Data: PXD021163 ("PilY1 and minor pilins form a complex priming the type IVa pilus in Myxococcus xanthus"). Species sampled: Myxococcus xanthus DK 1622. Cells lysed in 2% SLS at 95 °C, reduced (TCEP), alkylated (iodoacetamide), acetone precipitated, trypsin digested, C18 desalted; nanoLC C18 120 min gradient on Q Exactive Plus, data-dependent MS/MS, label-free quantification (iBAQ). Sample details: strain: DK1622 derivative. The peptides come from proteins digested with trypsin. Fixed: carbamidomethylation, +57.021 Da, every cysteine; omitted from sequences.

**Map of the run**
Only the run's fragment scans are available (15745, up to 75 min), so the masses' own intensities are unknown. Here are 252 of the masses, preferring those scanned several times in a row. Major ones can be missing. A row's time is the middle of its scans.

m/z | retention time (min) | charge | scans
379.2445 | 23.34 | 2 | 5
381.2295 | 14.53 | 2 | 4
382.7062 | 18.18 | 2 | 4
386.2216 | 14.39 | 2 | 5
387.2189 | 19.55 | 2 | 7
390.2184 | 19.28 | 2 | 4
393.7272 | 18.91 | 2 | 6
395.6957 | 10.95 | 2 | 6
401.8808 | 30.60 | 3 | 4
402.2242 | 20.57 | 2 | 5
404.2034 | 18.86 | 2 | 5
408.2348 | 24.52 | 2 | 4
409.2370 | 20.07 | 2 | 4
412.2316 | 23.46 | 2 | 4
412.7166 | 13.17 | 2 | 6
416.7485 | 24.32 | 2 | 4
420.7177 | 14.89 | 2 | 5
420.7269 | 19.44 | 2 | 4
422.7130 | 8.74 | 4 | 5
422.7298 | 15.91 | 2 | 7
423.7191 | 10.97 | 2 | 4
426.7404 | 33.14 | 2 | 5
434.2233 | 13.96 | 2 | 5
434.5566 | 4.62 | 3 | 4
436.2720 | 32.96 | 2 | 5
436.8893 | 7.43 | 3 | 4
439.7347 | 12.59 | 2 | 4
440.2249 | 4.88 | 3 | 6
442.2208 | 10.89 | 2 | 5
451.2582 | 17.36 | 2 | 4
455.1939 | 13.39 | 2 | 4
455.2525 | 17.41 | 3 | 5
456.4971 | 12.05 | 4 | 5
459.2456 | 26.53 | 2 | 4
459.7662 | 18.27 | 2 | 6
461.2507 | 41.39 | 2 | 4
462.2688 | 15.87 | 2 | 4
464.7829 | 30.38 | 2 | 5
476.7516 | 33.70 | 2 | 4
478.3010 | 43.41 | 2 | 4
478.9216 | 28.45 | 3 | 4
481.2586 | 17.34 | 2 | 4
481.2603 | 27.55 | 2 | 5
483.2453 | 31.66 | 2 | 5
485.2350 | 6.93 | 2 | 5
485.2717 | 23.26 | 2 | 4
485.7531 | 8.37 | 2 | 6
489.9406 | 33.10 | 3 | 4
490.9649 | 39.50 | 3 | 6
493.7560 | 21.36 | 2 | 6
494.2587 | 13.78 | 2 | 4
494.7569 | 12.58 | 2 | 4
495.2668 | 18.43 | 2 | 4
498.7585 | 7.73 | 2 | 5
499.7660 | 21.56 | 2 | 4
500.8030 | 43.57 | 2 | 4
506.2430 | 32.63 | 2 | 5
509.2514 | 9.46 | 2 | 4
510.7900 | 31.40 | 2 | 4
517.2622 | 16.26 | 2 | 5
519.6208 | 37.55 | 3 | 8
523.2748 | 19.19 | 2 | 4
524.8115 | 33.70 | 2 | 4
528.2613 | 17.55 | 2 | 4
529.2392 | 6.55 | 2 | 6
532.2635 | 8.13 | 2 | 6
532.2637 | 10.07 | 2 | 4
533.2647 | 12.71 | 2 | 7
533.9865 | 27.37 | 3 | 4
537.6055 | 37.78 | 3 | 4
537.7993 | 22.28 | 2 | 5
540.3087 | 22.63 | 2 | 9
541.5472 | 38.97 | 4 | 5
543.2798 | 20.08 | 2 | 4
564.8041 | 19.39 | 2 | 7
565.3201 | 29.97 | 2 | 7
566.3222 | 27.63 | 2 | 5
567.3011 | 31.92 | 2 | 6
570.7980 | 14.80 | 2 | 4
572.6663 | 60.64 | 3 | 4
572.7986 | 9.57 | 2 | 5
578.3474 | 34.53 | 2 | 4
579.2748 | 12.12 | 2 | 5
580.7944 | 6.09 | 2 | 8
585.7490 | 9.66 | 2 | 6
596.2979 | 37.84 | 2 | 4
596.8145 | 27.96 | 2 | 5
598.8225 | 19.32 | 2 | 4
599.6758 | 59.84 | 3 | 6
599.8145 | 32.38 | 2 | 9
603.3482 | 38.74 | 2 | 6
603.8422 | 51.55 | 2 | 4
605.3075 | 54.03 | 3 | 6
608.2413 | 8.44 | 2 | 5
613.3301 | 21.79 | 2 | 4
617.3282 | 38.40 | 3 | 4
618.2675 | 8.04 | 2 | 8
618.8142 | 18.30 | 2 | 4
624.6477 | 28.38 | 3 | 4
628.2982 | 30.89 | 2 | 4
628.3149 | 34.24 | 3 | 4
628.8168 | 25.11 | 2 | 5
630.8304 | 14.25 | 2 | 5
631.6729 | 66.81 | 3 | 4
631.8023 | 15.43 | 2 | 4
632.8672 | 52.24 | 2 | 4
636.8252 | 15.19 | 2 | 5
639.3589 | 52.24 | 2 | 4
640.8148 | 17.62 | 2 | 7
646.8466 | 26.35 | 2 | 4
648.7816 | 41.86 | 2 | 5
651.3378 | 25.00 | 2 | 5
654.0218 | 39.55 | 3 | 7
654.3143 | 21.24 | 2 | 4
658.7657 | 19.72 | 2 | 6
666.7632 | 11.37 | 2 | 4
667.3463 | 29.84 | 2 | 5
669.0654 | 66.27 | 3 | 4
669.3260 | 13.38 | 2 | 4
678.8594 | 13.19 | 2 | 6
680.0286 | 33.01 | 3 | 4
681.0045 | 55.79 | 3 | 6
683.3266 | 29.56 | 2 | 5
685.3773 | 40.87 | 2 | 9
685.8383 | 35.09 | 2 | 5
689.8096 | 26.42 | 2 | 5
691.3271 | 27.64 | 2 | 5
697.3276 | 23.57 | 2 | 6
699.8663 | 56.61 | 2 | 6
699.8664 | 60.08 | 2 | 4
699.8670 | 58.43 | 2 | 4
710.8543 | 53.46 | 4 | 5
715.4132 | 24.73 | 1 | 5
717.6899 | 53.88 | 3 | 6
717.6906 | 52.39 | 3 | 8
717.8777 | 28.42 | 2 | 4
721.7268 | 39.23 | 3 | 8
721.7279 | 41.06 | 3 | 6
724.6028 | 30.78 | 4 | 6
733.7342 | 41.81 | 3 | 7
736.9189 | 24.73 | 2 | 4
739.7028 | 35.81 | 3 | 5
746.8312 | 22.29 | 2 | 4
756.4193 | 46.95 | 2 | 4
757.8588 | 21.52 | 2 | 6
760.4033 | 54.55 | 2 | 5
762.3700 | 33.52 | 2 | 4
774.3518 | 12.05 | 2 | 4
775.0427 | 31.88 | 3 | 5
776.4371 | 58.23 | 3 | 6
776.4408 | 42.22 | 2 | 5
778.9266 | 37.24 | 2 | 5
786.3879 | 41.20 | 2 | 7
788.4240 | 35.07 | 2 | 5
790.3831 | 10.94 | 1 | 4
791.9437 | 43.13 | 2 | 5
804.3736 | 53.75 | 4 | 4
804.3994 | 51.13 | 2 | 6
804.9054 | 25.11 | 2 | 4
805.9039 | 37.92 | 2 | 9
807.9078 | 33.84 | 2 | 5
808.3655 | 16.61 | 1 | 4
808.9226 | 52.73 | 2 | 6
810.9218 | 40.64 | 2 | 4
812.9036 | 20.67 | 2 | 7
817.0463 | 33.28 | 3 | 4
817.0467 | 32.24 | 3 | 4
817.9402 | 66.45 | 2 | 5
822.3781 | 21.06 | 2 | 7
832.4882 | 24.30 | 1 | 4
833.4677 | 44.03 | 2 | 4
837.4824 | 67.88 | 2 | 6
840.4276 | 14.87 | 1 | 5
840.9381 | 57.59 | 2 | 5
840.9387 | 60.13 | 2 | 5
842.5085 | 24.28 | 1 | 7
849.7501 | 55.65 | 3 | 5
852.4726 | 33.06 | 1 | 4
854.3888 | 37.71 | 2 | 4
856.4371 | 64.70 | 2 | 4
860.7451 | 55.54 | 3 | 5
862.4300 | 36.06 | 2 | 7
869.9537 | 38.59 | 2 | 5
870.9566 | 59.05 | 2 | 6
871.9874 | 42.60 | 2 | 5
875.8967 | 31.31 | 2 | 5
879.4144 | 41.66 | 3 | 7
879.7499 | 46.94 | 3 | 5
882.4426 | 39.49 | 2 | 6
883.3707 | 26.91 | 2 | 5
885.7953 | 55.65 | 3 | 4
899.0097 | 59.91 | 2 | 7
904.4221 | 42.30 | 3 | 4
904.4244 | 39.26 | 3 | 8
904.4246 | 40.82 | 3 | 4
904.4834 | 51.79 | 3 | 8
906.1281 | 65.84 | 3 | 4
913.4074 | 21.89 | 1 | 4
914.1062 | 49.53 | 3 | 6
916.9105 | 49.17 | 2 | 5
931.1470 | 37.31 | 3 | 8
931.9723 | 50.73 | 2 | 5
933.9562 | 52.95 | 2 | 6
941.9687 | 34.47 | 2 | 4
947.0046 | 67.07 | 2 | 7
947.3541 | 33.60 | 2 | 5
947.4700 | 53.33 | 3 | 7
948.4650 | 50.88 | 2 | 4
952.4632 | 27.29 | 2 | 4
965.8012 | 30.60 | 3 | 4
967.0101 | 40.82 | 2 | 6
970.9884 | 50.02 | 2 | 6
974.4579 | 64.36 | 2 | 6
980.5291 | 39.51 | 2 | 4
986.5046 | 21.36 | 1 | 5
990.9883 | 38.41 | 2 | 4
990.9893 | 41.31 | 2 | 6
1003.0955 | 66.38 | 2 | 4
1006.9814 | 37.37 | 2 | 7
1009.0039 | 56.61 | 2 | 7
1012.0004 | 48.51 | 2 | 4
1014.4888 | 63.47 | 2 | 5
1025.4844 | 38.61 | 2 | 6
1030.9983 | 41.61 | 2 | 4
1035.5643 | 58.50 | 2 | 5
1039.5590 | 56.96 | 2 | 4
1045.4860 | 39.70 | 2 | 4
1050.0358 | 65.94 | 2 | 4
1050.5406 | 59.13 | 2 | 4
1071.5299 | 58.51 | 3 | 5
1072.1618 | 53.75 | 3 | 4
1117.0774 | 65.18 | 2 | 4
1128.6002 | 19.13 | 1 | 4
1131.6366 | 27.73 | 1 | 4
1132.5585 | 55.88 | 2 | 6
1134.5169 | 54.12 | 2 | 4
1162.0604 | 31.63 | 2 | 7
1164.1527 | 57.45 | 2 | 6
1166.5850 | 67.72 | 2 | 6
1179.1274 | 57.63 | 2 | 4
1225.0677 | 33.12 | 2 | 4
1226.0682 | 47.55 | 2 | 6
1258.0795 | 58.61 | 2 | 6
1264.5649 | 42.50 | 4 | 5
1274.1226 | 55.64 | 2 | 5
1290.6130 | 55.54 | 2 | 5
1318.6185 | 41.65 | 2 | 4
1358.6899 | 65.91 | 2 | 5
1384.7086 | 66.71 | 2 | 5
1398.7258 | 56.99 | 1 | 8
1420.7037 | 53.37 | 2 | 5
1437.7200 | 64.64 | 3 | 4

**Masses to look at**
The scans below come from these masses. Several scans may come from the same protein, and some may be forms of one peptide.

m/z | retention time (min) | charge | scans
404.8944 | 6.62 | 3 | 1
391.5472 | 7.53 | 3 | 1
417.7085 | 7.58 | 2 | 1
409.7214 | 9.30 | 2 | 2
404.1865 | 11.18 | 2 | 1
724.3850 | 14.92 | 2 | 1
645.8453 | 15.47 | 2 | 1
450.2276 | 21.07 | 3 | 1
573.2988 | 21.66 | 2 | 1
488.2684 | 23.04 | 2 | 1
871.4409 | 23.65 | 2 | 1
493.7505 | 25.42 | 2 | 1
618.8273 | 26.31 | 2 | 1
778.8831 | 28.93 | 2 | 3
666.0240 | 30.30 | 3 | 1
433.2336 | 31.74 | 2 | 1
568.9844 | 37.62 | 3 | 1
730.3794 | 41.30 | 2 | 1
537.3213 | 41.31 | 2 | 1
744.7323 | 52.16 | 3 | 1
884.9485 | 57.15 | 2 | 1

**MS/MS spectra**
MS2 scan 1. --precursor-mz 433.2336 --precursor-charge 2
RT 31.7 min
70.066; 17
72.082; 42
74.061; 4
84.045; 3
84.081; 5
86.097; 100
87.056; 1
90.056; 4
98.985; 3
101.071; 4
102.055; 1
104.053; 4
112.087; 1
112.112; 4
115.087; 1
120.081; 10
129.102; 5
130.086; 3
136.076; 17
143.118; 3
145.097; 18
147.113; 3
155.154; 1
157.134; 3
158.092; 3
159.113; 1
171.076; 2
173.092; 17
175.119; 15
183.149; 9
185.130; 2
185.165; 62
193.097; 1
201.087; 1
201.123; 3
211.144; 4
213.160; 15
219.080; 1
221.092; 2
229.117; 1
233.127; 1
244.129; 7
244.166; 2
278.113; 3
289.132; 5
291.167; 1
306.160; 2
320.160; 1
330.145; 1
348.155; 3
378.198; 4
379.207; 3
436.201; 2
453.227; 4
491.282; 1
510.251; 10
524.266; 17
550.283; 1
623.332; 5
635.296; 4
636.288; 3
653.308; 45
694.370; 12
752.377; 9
Match: LVEAFMR - 99%
Interpreted peaks: immonium V at 72.08 | immonium E-H2O at 84.05 | immonium L/I at 86.10 | immonium E at 102.06 | immonium M at 104.05 | immonium R-NH3 at 112.09 | immonium F at 120.08 | y1-NH3 at 158.09 | y1 at 175.12 | a2 at 185.17 | internal EA at 201.09 | internal VE-CO at 201.12 | b2 at 213.16 | internal VE at 229.12 | y2-NH3 at 289.13 | y2 at 306.16 | internal EAF-H2O at 330.15 | internal EAF at 348.16 | y3-NH3 at 436.20 | y3 at 453.23 | y4 at 524.27 | y5-H2O at 635.30 | y5-NH3 at 636.29 | y5 at 653.31 | y6 at 752.38
Apparently also in the isolation window: TAAIMGFR/2 at m/z 433.73, with b2 at 173.09 | b3 at 244.13 | y3 at 379.21 | y4 at 510.25 | y5 at 623.33 | y6 at 694.37

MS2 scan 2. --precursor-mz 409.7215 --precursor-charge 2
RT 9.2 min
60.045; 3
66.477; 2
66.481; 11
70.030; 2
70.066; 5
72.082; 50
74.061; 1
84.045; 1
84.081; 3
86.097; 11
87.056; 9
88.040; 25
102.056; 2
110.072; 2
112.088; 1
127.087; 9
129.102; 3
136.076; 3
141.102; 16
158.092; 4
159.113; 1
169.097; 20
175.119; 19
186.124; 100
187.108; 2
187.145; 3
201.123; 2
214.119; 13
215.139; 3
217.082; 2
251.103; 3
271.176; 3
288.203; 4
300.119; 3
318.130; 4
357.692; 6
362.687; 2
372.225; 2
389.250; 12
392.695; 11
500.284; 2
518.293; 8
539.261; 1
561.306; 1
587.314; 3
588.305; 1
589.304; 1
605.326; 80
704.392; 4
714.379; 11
Match: NVSETIR - 99%
Interpreted peaks: immonium S at 60.05 | immonium V at 72.08 | immonium T at 74.06 | immonium E-H2O at 84.05 | immonium L/I at 86.10 | a1 at 87.06 | immonium E at 102.06 | immonium R-NH3 at 112.09 | y1-NH3 at 158.09 | internal VS-CO at 159.11 | internal VS-H2O at 169.10 | y1 at 175.12 | a2 at 186.12 | internal VS at 187.11 | internal TI-CO at 187.15 | b2 at 214.12 | internal TI at 215.14 | internal SE at 217.08 | y2-NH3 at 271.18 | y2 at 288.20 | internal SET-H2O at 300.12 | internal SET at 318.13 | y3-NH3 at 372.23 | y3 at 389.25 | y4-H2O at 500.28 | y4 at 518.29 | y5-H2O at 587.31 | y5 at 605.33 | y6 at 704.39

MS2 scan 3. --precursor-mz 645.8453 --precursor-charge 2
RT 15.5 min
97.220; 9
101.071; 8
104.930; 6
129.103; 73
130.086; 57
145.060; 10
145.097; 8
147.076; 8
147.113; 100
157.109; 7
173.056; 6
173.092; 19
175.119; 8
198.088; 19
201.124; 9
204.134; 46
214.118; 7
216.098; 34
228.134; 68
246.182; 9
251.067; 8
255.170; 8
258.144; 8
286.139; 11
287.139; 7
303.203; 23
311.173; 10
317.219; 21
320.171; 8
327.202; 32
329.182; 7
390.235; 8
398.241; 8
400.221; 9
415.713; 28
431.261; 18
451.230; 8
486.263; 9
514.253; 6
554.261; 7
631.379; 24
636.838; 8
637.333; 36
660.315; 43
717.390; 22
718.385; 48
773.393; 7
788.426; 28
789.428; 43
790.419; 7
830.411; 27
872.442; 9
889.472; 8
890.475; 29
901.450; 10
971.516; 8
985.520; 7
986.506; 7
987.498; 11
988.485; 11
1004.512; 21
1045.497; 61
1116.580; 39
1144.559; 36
Match: RYPAGDLGASGVK - 99%
Interpreted peaks: y1-H2O at 129.10 | y1-NH3 at 130.09 | internal SG at 145.06 | y1 at 147.11 | internal GAS-H2O at 198.09 | internal GAS at 216.10 | y2 at 246.18 | y3 at 303.20 | b2 at 320.17 | internal LGAS at 329.18 | y4 at 390.24 | b8++ at 415.71 | b9++ at 451.23 | y11++ at 486.26 | b11-H2O++ at 514.25 | y7 at 631.38 | precursor-H2O++ at 636.84 | precursor-NH3++ at 637.33 | b6 at 660.32 | b7 at 773.39 | b8 at 830.41 | b9 at 901.45 | y11 at 971.52 | b10 at 988.49 | b11 at 1045.50 | y12-H2O at 1116.58 | b12 at 1144.56
Apparently also in the isolation window: GDLNTAANTNLGK/2 at m/z 644.83, with b2 at 173.06 | y2 at 204.13 | b3 at 286.14 | y3 at 317.22 | y4 at 431.26 | y7 at 717.39 | y8 at 788.43 | y9 at 889.47

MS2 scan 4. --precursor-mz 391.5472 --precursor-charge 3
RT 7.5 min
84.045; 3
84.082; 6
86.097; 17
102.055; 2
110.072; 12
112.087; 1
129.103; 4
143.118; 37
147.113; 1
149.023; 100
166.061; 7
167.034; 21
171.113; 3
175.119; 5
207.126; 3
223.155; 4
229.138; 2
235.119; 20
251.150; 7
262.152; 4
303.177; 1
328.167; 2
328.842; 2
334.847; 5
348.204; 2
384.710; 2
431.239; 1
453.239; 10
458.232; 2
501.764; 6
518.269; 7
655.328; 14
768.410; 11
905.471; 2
Match: GIPHLHSQQR - 99%
Interpreted peaks: immonium Q-NH3 at 84.05 | immonium L/I at 86.10 | immonium H at 110.07 | immonium R-NH3 at 112.09 | a2 at 143.12 | b2 at 171.11 | y1 at 175.12 | internal PH-CO at 207.13 | internal HL-CO at 223.16 | internal PH at 235.12 | internal HL at 251.15 | y2 at 303.18 | y5++ at 328.17 | y8+++ at 334.85 | internal IPH at 348.20 | y6++ at 384.71 | y3 at 431.24 | y7++ at 453.24 | y8++ at 501.76 | y4 at 518.27 | y5 at 655.33 | y6 at 768.41 | y7 at 905.47

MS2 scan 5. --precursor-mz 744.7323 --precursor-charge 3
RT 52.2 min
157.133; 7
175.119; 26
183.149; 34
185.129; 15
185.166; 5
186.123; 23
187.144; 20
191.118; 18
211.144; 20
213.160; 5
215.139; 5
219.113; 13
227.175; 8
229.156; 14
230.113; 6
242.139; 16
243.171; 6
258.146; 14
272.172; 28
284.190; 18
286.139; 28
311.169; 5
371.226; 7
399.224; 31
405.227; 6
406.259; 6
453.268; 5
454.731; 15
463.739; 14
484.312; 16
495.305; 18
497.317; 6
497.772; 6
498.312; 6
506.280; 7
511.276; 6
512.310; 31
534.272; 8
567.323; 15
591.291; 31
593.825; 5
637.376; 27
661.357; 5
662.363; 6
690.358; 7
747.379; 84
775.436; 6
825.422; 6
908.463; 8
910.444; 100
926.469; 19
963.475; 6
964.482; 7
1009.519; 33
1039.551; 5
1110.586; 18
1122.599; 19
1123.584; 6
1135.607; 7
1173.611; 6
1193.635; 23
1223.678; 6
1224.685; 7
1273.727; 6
Match: AGKPNVSGNTIALVYGVGEVMR - 99%
Interpreted peaks: internal IA-CO at 157.13 | y1 at 175.12 | internal IA at 185.13 | internal LV-CO at 185.17 | internal GK at 186.12 | internal TI-CO at 187.14 | internal LV at 213.16 | internal TI at 215.14 | internal VGE at 286.14 | internal PNV at 311.17 | y3 at 405.23 | b10-H2O++ at 454.73 | b10++ at 463.74 | b11-H2O++ at 511.28 | y4 at 534.27 | b6 at 567.32 | y5 at 591.29 | y6 at 690.36 | y7 at 747.38 | b9 at 825.42 | b10-H2O at 908.46 | y8 at 910.44 | b10 at 926.47 | y9 at 1009.52 | b11 at 1039.55 | b12 at 1110.59 | y10 at 1122.60 | y11 at 1193.64 | b13 at 1223.68 | b13 M+1 at 1224.69

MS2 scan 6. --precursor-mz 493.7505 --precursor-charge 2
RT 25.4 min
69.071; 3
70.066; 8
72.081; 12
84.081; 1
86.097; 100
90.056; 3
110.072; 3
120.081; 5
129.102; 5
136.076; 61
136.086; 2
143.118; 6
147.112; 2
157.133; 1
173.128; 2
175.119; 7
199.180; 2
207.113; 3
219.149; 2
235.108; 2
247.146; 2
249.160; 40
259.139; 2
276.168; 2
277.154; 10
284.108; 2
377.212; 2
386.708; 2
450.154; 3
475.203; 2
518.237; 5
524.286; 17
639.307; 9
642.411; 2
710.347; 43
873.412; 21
Match: IYADFTTR - 99%
Interpreted peaks: immonium L/I at 86.10 | immonium F at 120.08 | immonium Y at 136.08 | y1 at 175.12 | internal YA-CO at 207.11 | internal YA at 235.11 | a2 at 249.16 | b2-H2O at 259.14 | y2 at 276.17 | b2 at 277.15 | y3 at 377.21 | y4 at 524.29 | y5 at 639.31 | y6 at 710.35 | y7 at 873.41

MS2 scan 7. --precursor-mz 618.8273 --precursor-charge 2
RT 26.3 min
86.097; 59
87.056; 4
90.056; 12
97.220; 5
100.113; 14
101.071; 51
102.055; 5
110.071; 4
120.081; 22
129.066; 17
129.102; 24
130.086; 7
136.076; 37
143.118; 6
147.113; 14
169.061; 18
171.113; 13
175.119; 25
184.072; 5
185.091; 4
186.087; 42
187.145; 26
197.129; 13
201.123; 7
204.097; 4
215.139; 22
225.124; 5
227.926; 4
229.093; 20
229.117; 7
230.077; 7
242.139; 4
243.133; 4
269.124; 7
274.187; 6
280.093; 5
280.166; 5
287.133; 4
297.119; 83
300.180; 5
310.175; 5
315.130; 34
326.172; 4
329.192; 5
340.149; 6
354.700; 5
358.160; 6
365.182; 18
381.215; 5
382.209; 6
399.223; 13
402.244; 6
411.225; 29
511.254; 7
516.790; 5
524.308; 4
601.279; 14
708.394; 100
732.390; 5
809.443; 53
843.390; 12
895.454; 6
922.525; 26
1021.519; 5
Match: EGQITPSITYK - 99%
Interpreted peaks: immonium L/I at 86.10 | immonium Q at 101.07 | a1 at 102.06 | y1-H2O at 129.10 | y1-NH3 at 130.09 | immonium Y at 136.08 | y1 at 147.11 | b2-H2O at 169.06 | internal PS at 185.09 | internal GQ at 186.09 | internal IT-CO at 187.15 | internal IT-H2O at 197.13 | internal SI at 201.12 | internal IT at 215.14 | a3 at 287.13 | b3-H2O at 297.12 | y2 at 310.18 | b3 at 315.13 | y6++ at 354.70 | internal ITPS at 399.22 | y3 at 411.23 | b5-H2O at 511.25 | y9-H2O++ at 516.79 | y4 at 524.31 | y6 at 708.39 | y7 at 809.44 | y8 at 922.53

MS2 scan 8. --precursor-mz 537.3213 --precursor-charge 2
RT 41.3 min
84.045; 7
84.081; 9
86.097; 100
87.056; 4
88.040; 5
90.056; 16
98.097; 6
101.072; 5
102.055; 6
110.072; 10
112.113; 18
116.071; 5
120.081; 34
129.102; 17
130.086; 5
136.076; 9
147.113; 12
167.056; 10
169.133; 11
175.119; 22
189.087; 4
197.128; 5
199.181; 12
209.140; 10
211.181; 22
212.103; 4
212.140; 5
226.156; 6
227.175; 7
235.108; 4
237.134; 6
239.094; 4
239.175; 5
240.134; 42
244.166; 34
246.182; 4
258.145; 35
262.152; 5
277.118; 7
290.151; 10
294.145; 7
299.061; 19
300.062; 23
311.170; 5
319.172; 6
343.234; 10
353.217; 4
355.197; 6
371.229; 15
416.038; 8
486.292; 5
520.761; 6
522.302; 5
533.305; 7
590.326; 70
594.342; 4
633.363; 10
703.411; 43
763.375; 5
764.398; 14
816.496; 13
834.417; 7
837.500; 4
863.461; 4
Match: GSLLIGTLGSR - 99%
Interpreted peaks: immonium L/I at 86.10 | y1 at 175.12 | internal LL-CO at 199.18 | internal LL at 227.18 | b3-H2O at 240.13 | b3 at 258.15 | y2 at 262.15 | y3 at 319.17 | a4 at 343.23 | b4-H2O at 353.22 | b4 at 371.23 | y5 at 533.31 | y6 at 590.33 | y7 at 703.41 | y8 at 816.50

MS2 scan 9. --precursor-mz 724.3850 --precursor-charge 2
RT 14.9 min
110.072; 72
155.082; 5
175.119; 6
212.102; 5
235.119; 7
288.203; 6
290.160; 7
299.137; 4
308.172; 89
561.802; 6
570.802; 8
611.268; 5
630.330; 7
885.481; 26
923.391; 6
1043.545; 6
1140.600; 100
Match: IGHPGTPAATQELR - 90%
Interpreted peaks: immonium H at 110.07 | internal PG at 155.08 | y1 at 175.12 | internal HP at 235.12 | y2 at 288.20 | b3-H2O at 290.16 | b3 at 308.17 | y11-H2O++ at 561.80 | y11++ at 570.80 | y12-H2O++ at 630.33 | y8 at 885.48 | y10 at 1043.55 | y11 at 1140.60

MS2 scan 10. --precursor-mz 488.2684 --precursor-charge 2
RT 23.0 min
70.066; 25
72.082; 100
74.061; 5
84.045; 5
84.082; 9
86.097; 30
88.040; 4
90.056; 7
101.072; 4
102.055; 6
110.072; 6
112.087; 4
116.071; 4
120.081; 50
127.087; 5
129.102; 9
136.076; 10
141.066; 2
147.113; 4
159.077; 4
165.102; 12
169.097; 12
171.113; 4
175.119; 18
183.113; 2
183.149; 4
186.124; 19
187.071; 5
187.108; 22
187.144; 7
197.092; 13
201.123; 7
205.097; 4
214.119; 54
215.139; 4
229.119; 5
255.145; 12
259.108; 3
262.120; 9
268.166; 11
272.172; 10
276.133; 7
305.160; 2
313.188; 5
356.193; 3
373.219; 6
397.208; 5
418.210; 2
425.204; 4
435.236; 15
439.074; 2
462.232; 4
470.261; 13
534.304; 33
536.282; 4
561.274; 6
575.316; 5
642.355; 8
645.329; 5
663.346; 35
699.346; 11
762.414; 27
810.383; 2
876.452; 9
Match: VNVEVYPR - 99%
Interpreted peaks: immonium P at 70.07 | immonium V at 72.08 | immonium E-H2O at 84.05 | immonium E at 102.06 | immonium R-NH3 at 112.09 | immonium Y at 136.08 | y1 at 175.12 | a2 at 186.12 | b2-NH3 at 197.09 | internal VE-CO at 201.12 | b2 at 214.12 | internal VE at 229.12 | y2-NH3 at 255.15 | y2 at 272.17 | b3 at 313.19 | y3-NH3 at 418.21 | b4-NH3 at 425.20 | y3 at 435.24 | y4 at 534.30 | y5-H2O at 645.33 | y5 at 663.35 | y6 at 762.41 | y7 at 876.45

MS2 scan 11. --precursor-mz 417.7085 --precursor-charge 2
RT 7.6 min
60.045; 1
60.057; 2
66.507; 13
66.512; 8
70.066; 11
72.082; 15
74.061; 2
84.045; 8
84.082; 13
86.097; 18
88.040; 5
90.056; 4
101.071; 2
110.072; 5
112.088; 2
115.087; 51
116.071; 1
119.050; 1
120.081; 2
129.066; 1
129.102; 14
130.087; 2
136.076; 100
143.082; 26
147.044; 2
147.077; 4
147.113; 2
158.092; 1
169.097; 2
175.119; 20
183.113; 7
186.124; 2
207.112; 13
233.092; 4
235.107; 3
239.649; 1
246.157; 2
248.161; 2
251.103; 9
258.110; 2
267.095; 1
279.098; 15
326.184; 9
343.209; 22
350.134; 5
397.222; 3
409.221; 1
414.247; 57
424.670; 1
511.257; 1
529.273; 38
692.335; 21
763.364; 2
Match: AAYDAPAR - 99%
Interpreted peaks: immonium P at 70.07 | immonium D at 88.04 | immonium R-NH3 at 112.09 | a2 at 115.09 | immonium Y at 136.08 | b2 at 143.08 | y1-NH3 at 158.09 | internal AP at 169.10 | y1 at 175.12 | internal AY-CO at 207.11 | internal AY at 235.11 | y2 at 246.16 | internal YD-CO at 251.10 | internal YD at 279.10 | y3-NH3 at 326.18 | y3 at 343.21 | internal AYD at 350.13 | y4-NH3 at 397.22 | y4 at 414.25 | y5 at 529.27 | y6 at 692.34

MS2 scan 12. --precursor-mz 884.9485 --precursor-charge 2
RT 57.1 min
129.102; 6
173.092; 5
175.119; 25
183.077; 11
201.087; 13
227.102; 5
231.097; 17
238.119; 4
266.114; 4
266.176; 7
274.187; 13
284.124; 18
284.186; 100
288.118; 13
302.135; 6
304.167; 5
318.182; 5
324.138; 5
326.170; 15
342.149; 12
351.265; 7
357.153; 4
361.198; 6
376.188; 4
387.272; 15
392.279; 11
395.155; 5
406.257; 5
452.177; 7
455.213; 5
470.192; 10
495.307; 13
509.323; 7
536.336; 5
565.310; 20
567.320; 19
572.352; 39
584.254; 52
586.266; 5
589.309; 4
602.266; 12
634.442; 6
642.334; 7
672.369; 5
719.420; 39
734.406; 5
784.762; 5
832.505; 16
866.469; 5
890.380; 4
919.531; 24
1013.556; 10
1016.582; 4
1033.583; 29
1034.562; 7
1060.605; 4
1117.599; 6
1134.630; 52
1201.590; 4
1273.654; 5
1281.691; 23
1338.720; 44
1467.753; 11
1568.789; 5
Match: EATEGFTNSLFGQIVR - 99%
Interpreted peaks: a2 at 173.09 | y1 at 175.12 | b2-H2O at 183.08 | b2 at 201.09 | internal TE at 231.10 | y2 at 274.19 | b3-H2O at 284.12 | internal TEG at 288.12 | b3 at 302.14 | internal LFG at 318.18 | y3 at 387.27 | b5-H2O at 470.19 | y5 at 572.35 | y6 at 719.42 | y7 at 832.51 | y8 at 919.53 | y9 at 1033.58 | y10-NH3 at 1117.60 | y10 at 1134.63 | y11 at 1281.69 | y12 at 1338.72 | y13 at 1467.75 | y14 at 1568.79

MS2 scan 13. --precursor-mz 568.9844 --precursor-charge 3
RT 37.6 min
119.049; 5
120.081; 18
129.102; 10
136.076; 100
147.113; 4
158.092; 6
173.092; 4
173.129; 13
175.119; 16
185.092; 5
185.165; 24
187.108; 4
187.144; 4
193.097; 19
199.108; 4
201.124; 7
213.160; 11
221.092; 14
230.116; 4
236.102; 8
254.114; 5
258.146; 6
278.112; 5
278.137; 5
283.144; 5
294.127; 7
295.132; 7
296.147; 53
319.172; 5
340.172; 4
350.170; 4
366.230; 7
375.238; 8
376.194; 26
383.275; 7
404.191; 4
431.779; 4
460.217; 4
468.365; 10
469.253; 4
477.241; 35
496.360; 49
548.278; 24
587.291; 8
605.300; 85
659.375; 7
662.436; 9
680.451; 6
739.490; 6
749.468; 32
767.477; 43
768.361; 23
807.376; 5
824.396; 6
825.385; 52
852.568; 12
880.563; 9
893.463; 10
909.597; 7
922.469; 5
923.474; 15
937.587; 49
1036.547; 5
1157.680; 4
Match: RLIIPSSLGYGATGSGR - 99%
Interpreted peaks: immonium Y at 136.08 | y1-NH3 at 158.09 | internal AT at 173.09 | internal SL-CO at 173.13 | y1 at 175.12 | internal PS at 185.09 | internal GY-CO at 193.10 | internal SL at 201.12 | internal GY at 221.09 | internal GAT at 230.12 | internal SLG at 258.15 | internal GYG at 278.11 | y3 at 319.17 | b7-H2O++ at 375.24 | y4 at 376.19 | b3 at 383.28 | y9-H2O++ at 404.19 | b8-H2O++ at 431.78 | y5-NH3 at 460.22 | a4 at 468.37 | y5 at 477.24 | b4 at 496.36 | y6 at 548.28 | y7-H2O at 587.29 | y7 at 605.30 | b6-H2O at 662.44 | b6 at 680.45 | b7-H2O at 749.47 | b7 at 767.48 | y8 at 768.36 | y9-H2O at 807.38 | y9 at 825.39 | a8 at 852.57 | b8 at 880.56 | b9 at 937.59

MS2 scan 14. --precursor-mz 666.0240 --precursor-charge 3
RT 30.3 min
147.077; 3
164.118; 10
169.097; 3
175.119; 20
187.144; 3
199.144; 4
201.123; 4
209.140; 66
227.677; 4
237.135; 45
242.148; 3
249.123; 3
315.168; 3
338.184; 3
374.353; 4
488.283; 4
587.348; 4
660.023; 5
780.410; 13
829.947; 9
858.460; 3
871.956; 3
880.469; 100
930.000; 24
Match: HVTVNDLSVGRNVSETIR - 90%
Interpreted peaks: y1 at 175.12 | internal VT at 201.12 | a2 at 209.14 | b2 at 237.14 | internal TVN at 315.17 | b3 at 338.18 | precursor-H2O+++ at 660.02 | y14++ at 780.41 | y15++ at 829.95 | y16-NH3++ at 871.96 | y16++ at 880.47 | y17++ at 930.00

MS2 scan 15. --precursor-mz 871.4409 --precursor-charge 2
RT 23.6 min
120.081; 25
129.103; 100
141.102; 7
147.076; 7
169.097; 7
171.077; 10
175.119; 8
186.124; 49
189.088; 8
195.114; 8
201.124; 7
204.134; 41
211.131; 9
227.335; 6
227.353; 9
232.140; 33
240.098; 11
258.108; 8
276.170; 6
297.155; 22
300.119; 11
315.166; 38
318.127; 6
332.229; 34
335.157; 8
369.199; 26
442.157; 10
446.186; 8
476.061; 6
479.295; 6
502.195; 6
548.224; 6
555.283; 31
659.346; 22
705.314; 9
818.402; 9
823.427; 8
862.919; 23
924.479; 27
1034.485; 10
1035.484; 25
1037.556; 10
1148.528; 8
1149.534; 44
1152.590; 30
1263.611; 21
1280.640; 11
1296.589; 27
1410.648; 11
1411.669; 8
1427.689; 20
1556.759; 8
Match: GKEFQDITNETFKGK - 99%
Interpreted peaks: immonium F at 120.08 | y1-H2O at 129.10 | b2-NH3 at 169.10 | b2 at 186.12 | y2 at 204.13 | internal FK at 276.17 | b3-H2O at 297.16 | b3 at 315.17 | y3 at 332.23 | internal TNET at 446.19 | y4 at 479.30 | b6 at 705.31 | b7 at 818.40 | y7 at 823.43 | precursor-NH3++ at 862.92 | y8 at 924.48 | y9 at 1037.56 | y10 at 1152.59 | y11-NH3 at 1263.61 | y11 at 1280.64 | b12 at 1410.65 | y12 at 1427.69 | y13 at 1556.76

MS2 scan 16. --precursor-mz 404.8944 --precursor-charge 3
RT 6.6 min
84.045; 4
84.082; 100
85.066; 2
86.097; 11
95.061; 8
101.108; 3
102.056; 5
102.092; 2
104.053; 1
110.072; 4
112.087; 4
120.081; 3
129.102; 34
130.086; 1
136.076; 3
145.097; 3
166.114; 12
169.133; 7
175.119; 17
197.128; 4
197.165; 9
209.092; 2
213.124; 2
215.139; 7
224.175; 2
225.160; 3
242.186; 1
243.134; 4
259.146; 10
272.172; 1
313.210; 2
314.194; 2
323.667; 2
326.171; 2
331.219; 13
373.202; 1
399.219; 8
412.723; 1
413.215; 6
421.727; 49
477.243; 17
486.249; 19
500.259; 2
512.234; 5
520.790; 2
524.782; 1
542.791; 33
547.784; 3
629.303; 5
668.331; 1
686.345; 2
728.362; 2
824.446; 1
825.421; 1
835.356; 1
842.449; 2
Match: KLEPVEADRR - 99%
Interpreted peaks: immonium E-H2O at 84.05 | immonium K-NH3 at 84.08 | immonium L/I at 86.10 | a1 at 101.11 | immonium E at 102.06 | immonium R-NH3 at 112.09 | y2++ at 166.11 | internal PV-CO at 169.13 | y1 at 175.12 | internal PV at 197.13 | internal LE-CO at 215.14 | b2-H2O at 224.18 | b2-NH3 at 225.16 | b2 at 242.19 | internal LE at 243.13 | y4++ at 259.15 | y2-H2O at 313.21 | y2-NH3 at 314.19 | y5++ at 323.67 | internal EPV at 326.17 | y2 at 331.22 | y6++ at 373.20 | precursor-NH3+++ at 399.22 | y7-H2O++ at 412.72 | y7-NH3++ at 413.22 | y7++ at 421.73 | y8-H2O++ at 477.24 | y8++ at 486.25 | y4-NH3 at 500.26 | internal PVEAD at 512.23 | y9++ at 542.79 | y5-NH3 at 629.30 | internal PVEADR at 668.33 | y6-NH3 at 728.36 | y7-NH3 at 825.42 | y7 at 842.45

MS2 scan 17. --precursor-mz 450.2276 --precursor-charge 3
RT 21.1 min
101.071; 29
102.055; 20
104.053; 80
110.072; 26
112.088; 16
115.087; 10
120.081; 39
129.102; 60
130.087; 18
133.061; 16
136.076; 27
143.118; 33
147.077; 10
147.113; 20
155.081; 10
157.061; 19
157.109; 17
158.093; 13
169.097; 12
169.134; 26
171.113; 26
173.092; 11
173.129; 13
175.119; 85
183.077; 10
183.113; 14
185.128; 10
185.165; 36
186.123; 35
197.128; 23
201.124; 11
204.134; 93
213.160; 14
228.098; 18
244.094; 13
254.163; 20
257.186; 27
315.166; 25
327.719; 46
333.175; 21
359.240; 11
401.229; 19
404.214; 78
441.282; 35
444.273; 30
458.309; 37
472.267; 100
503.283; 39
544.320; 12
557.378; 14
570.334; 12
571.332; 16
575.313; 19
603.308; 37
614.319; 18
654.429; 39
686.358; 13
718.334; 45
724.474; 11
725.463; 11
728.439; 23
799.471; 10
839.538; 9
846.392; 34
Match: RPFAMDQVAEGK - 99%
Interpreted peaks: immonium Q at 101.07 | immonium E at 102.06 | immonium M at 104.05 | immonium R-NH3 at 112.09 | immonium F at 120.08 | y1-H2O at 129.10 | y1-NH3 at 130.09 | y1 at 147.11 | y2-H2O at 186.12 | y2 at 204.13 | b2 at 254.16 | y3-H2O at 315.17 | y3 at 333.18 | b3 at 401.23 | y4 at 404.21 | a4 at 444.27 | b4 at 472.27 | y5 at 503.28 | a5 at 575.31 | b5 at 603.31 | y6-NH3 at 614.32 | b6 at 718.33 | b7 at 846.39

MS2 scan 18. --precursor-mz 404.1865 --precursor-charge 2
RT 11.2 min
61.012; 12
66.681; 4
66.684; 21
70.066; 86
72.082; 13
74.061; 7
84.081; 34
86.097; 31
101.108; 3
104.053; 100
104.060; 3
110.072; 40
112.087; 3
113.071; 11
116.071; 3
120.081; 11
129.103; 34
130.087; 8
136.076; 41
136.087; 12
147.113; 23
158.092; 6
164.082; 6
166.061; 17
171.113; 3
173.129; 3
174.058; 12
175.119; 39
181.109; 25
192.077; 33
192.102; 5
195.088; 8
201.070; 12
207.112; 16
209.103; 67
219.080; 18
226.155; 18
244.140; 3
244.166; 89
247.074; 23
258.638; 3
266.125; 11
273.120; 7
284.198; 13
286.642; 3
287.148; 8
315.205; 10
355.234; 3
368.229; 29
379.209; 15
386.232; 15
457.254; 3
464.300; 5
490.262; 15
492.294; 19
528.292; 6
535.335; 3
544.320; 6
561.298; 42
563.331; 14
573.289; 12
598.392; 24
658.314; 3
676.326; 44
Match: MDASLDR - 99%
Interpreted peaks: immonium L/I at 86.10 | immonium M at 104.05 | immonium R-NH3 at 112.09 | y1-NH3 at 158.09 | y1 at 175.12 | a2 at 219.08 | b2 at 247.07 | y2-NH3 at 273.12 | y4 at 490.26 | y5 at 561.30 | y6-H2O at 658.31 | y6 at 676.33
Apparently also in the isolation window: AHGLLAPK/2 at m/z 403.75, with y1 at 147.11 | b2 at 209.10 | y2 at 244.17 | b3 at 266.13 | y3 at 315.21 | b4 at 379.21 | b5 at 492.29 | b6 at 563.33 | y6 at 598.39

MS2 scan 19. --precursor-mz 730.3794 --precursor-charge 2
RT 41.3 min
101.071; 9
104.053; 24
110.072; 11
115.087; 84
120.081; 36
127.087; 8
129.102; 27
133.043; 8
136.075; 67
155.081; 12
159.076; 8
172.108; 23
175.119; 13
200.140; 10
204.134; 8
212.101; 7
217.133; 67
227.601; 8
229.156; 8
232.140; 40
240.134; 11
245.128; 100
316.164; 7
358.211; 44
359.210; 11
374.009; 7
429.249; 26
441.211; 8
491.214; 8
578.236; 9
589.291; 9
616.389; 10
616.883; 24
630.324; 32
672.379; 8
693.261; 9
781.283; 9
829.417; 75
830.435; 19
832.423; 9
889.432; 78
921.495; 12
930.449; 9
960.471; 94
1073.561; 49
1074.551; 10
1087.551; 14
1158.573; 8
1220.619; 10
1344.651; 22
Match: AAPFIAGTAALEDGR - 99%
Interpreted peaks: a2 at 115.09 | immonium F at 120.08 | y1 at 175.12 | y2 at 232.14 | b3 at 240.13 | internal APF at 316.16 | internal PFI at 358.21 | internal APFI at 429.25 | y5 at 589.29 | y8 at 832.42 | y9 at 889.43 | y10 at 960.47 | y11 at 1073.56 | y12 at 1220.62

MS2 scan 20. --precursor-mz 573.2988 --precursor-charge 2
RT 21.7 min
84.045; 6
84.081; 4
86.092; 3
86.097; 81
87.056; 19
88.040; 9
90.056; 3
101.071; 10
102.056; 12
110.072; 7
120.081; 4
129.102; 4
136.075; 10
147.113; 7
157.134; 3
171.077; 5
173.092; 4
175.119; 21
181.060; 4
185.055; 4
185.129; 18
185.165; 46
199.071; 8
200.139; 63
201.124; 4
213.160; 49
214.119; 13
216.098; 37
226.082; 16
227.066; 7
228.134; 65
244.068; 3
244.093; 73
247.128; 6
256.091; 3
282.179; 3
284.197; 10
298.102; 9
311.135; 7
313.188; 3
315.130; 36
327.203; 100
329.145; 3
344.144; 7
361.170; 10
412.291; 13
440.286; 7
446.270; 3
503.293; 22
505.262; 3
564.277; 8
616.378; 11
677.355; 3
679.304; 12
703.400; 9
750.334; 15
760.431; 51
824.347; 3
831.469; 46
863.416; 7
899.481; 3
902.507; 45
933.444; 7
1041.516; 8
Match: NEAAGSLGGLTR - 99%
Interpreted peaks: immonium E-H2O at 84.05 | immonium L/I at 86.10 | a1 at 87.06 | immonium E at 102.06 | y1 at 175.12 | internal SL at 201.12 | a2 at 216.10 | b2-H2O at 226.08 | b2-NH3 at 227.07 | internal LGG at 228.13 | b2 at 244.09 | b3-NH3 at 298.10 | b3 at 315.13 | internal EAAG at 329.15 | y4 at 446.27 | y5 at 503.29 | y6 at 616.38 | y8 at 760.43 | y9 at 831.47 | y10 at 902.51
Apparently also in the isolation window: ALVLADGSTSGR/2 at m/z 573.81, with b2 at 185.13 | b3 at 284.20 | y6 at 564.28 | y7 at 679.30 | y8 at 750.33

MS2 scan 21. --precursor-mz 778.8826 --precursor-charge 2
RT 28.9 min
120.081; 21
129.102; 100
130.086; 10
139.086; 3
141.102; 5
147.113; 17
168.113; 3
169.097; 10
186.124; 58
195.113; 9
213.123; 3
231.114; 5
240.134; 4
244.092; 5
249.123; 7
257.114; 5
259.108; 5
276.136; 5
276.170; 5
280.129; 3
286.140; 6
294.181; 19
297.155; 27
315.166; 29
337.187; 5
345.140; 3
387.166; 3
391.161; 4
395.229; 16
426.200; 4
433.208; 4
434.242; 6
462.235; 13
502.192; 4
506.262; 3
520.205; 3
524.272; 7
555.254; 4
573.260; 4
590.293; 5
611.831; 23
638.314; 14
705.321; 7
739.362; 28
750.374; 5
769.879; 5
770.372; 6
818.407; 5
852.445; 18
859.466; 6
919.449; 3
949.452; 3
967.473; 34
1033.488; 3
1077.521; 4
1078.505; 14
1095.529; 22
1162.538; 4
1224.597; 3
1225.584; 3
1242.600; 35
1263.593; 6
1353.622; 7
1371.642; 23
Compared with scan 15, this peptide measures about 185.12 Da lighter. The peaks in common include scan 15's b2, b3, b6 and b7. Moved by the same mass: that scan's y3 to 147.11 (y1 here), y4 to 294.18 (y2 here), y7 to 638.31 (y5 here), y8 to 739.36 (y6 here), y9 to 852.45 (y7 here).
Match: GKEFQDITNETFK - 99%
Interpreted peaks: immonium F at 120.08 | y1-H2O at 129.10 | y1-NH3 at 130.09 | y1 at 147.11 | b2-H2O at 168.11 | b2-NH3 at 169.10 | b2 at 186.12 | internal TF-H2O at 231.11 | internal QD at 244.09 | internal TF at 249.12 | internal FQ at 276.14 | y2-H2O at 276.17 | y2 at 294.18 | b3-H2O at 297.16 | b3 at 315.17 | internal TNE at 345.14 | internal FQD at 391.16 | y3 at 395.23 | a4 at 434.24 | b4 at 462.24 | y4-H2O at 506.26 | internal EFQD at 520.21 | y4 at 524.27 | b5 at 590.29 | y5 at 638.31 | b6 at 705.32 | y6 at 739.36 | y12++ at 750.37 | precursor-H2O++ at 769.88 | precursor-NH3++ at 770.37 | b7 at 818.41 | y7 at 852.45 | b8 at 919.45 | y8 at 967.47 | b9 at 1033.49 | y9-H2O at 1077.52 | y9-NH3 at 1078.51 | y9 at 1095.53 | b10 at 1162.54 | y10-H2O at 1224.60 | y10-NH3 at 1225.58 | y10 at 1242.60 | b11 at 1263.59 | y11-H2O at 1353.62 | y11 at 1371.64

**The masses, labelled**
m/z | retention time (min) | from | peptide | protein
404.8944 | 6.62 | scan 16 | KLEPVEADRR | Lipoprotein (Q1D5Q6)
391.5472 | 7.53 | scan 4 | GIPHLHSQQR | dnaJ
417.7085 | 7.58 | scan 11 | AAYDAPAR | NHL repeat protein (Q1CY18)
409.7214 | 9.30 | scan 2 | NVSETIR | ahpC
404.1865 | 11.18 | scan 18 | MDASLDR | sppA
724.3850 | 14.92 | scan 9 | IGHPGTPAATQELR | sppA
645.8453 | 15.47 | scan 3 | RYPAGDLGASGVK | NHL repeat protein (Q1CY18)
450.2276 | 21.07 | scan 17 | RPFAMDQVAEGK | Lipoprotein (Q1D5Q6)
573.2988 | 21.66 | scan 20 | NEAAGSLGGLTR | thrS
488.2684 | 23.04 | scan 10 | VNVEVYPR | sppA
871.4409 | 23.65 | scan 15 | GKEFQDITNETFKGK | ahpC
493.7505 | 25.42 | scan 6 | IYADFTTR | sppA
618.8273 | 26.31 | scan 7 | EGQITPSITYK | Dehydrogenase, glucose/sorbosone family (Q1CXL1)
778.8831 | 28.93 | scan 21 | GKEFQDITNETFK | ahpC
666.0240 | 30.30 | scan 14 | HVTVNDLSVGRNVSETIR | ahpC
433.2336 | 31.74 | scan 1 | LVEAFMR | resA
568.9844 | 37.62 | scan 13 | RLIIPSSLGYGATGSGR | Peptidyl-prolyl cis-trans isomerase (Q1D510)
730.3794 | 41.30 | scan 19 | AAPFIAGTAALEDGR | frzE
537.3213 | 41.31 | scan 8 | GSLLIGTLGSR | Dehydrogenase, glucose/sorbosone family (Q1CXL1)
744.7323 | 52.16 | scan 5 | AGKPNVSGNTIALVYGVGEVMR | sppA
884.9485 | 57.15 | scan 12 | EATEGFTNSLFGQIVR | sppA

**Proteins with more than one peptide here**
- Scans 2, 14, 15 and 21: 4 peptides of Alkyl hydroperoxide reductase C (ahpC, Q1DC07). These scans cover residues 22-36 and 137-154 of its 184 residues.
- Scans 3 and 11: 2 peptides of NHL repeat protein (MXAN_6584, Q1CY18). These scans cover residues 138-145 and 232-244 of its 481 residues.
- Scans 5, 6, 9, 10, 12 and 18: 6 peptides of Signal peptide peptidase SppA, 67K type (sppA, Q1CVH2). These scans cover residues 178-191, 287-302, 368-389, 534-548 and 605-612 of its 680 residues.
- Scans 7 and 8: 2 peptides of Dehydrogenase, glucose/sorbosone family (MXAN_6745, Q1CXL1). These scans cover residues 282-292 and 313-323 of its 387 residues.
- Scans 16 and 17: 2 peptides of Lipoprotein (MXAN_3835, Q1D5Q6). These scans cover residues 62-71 and 181-192 of its 278 residues.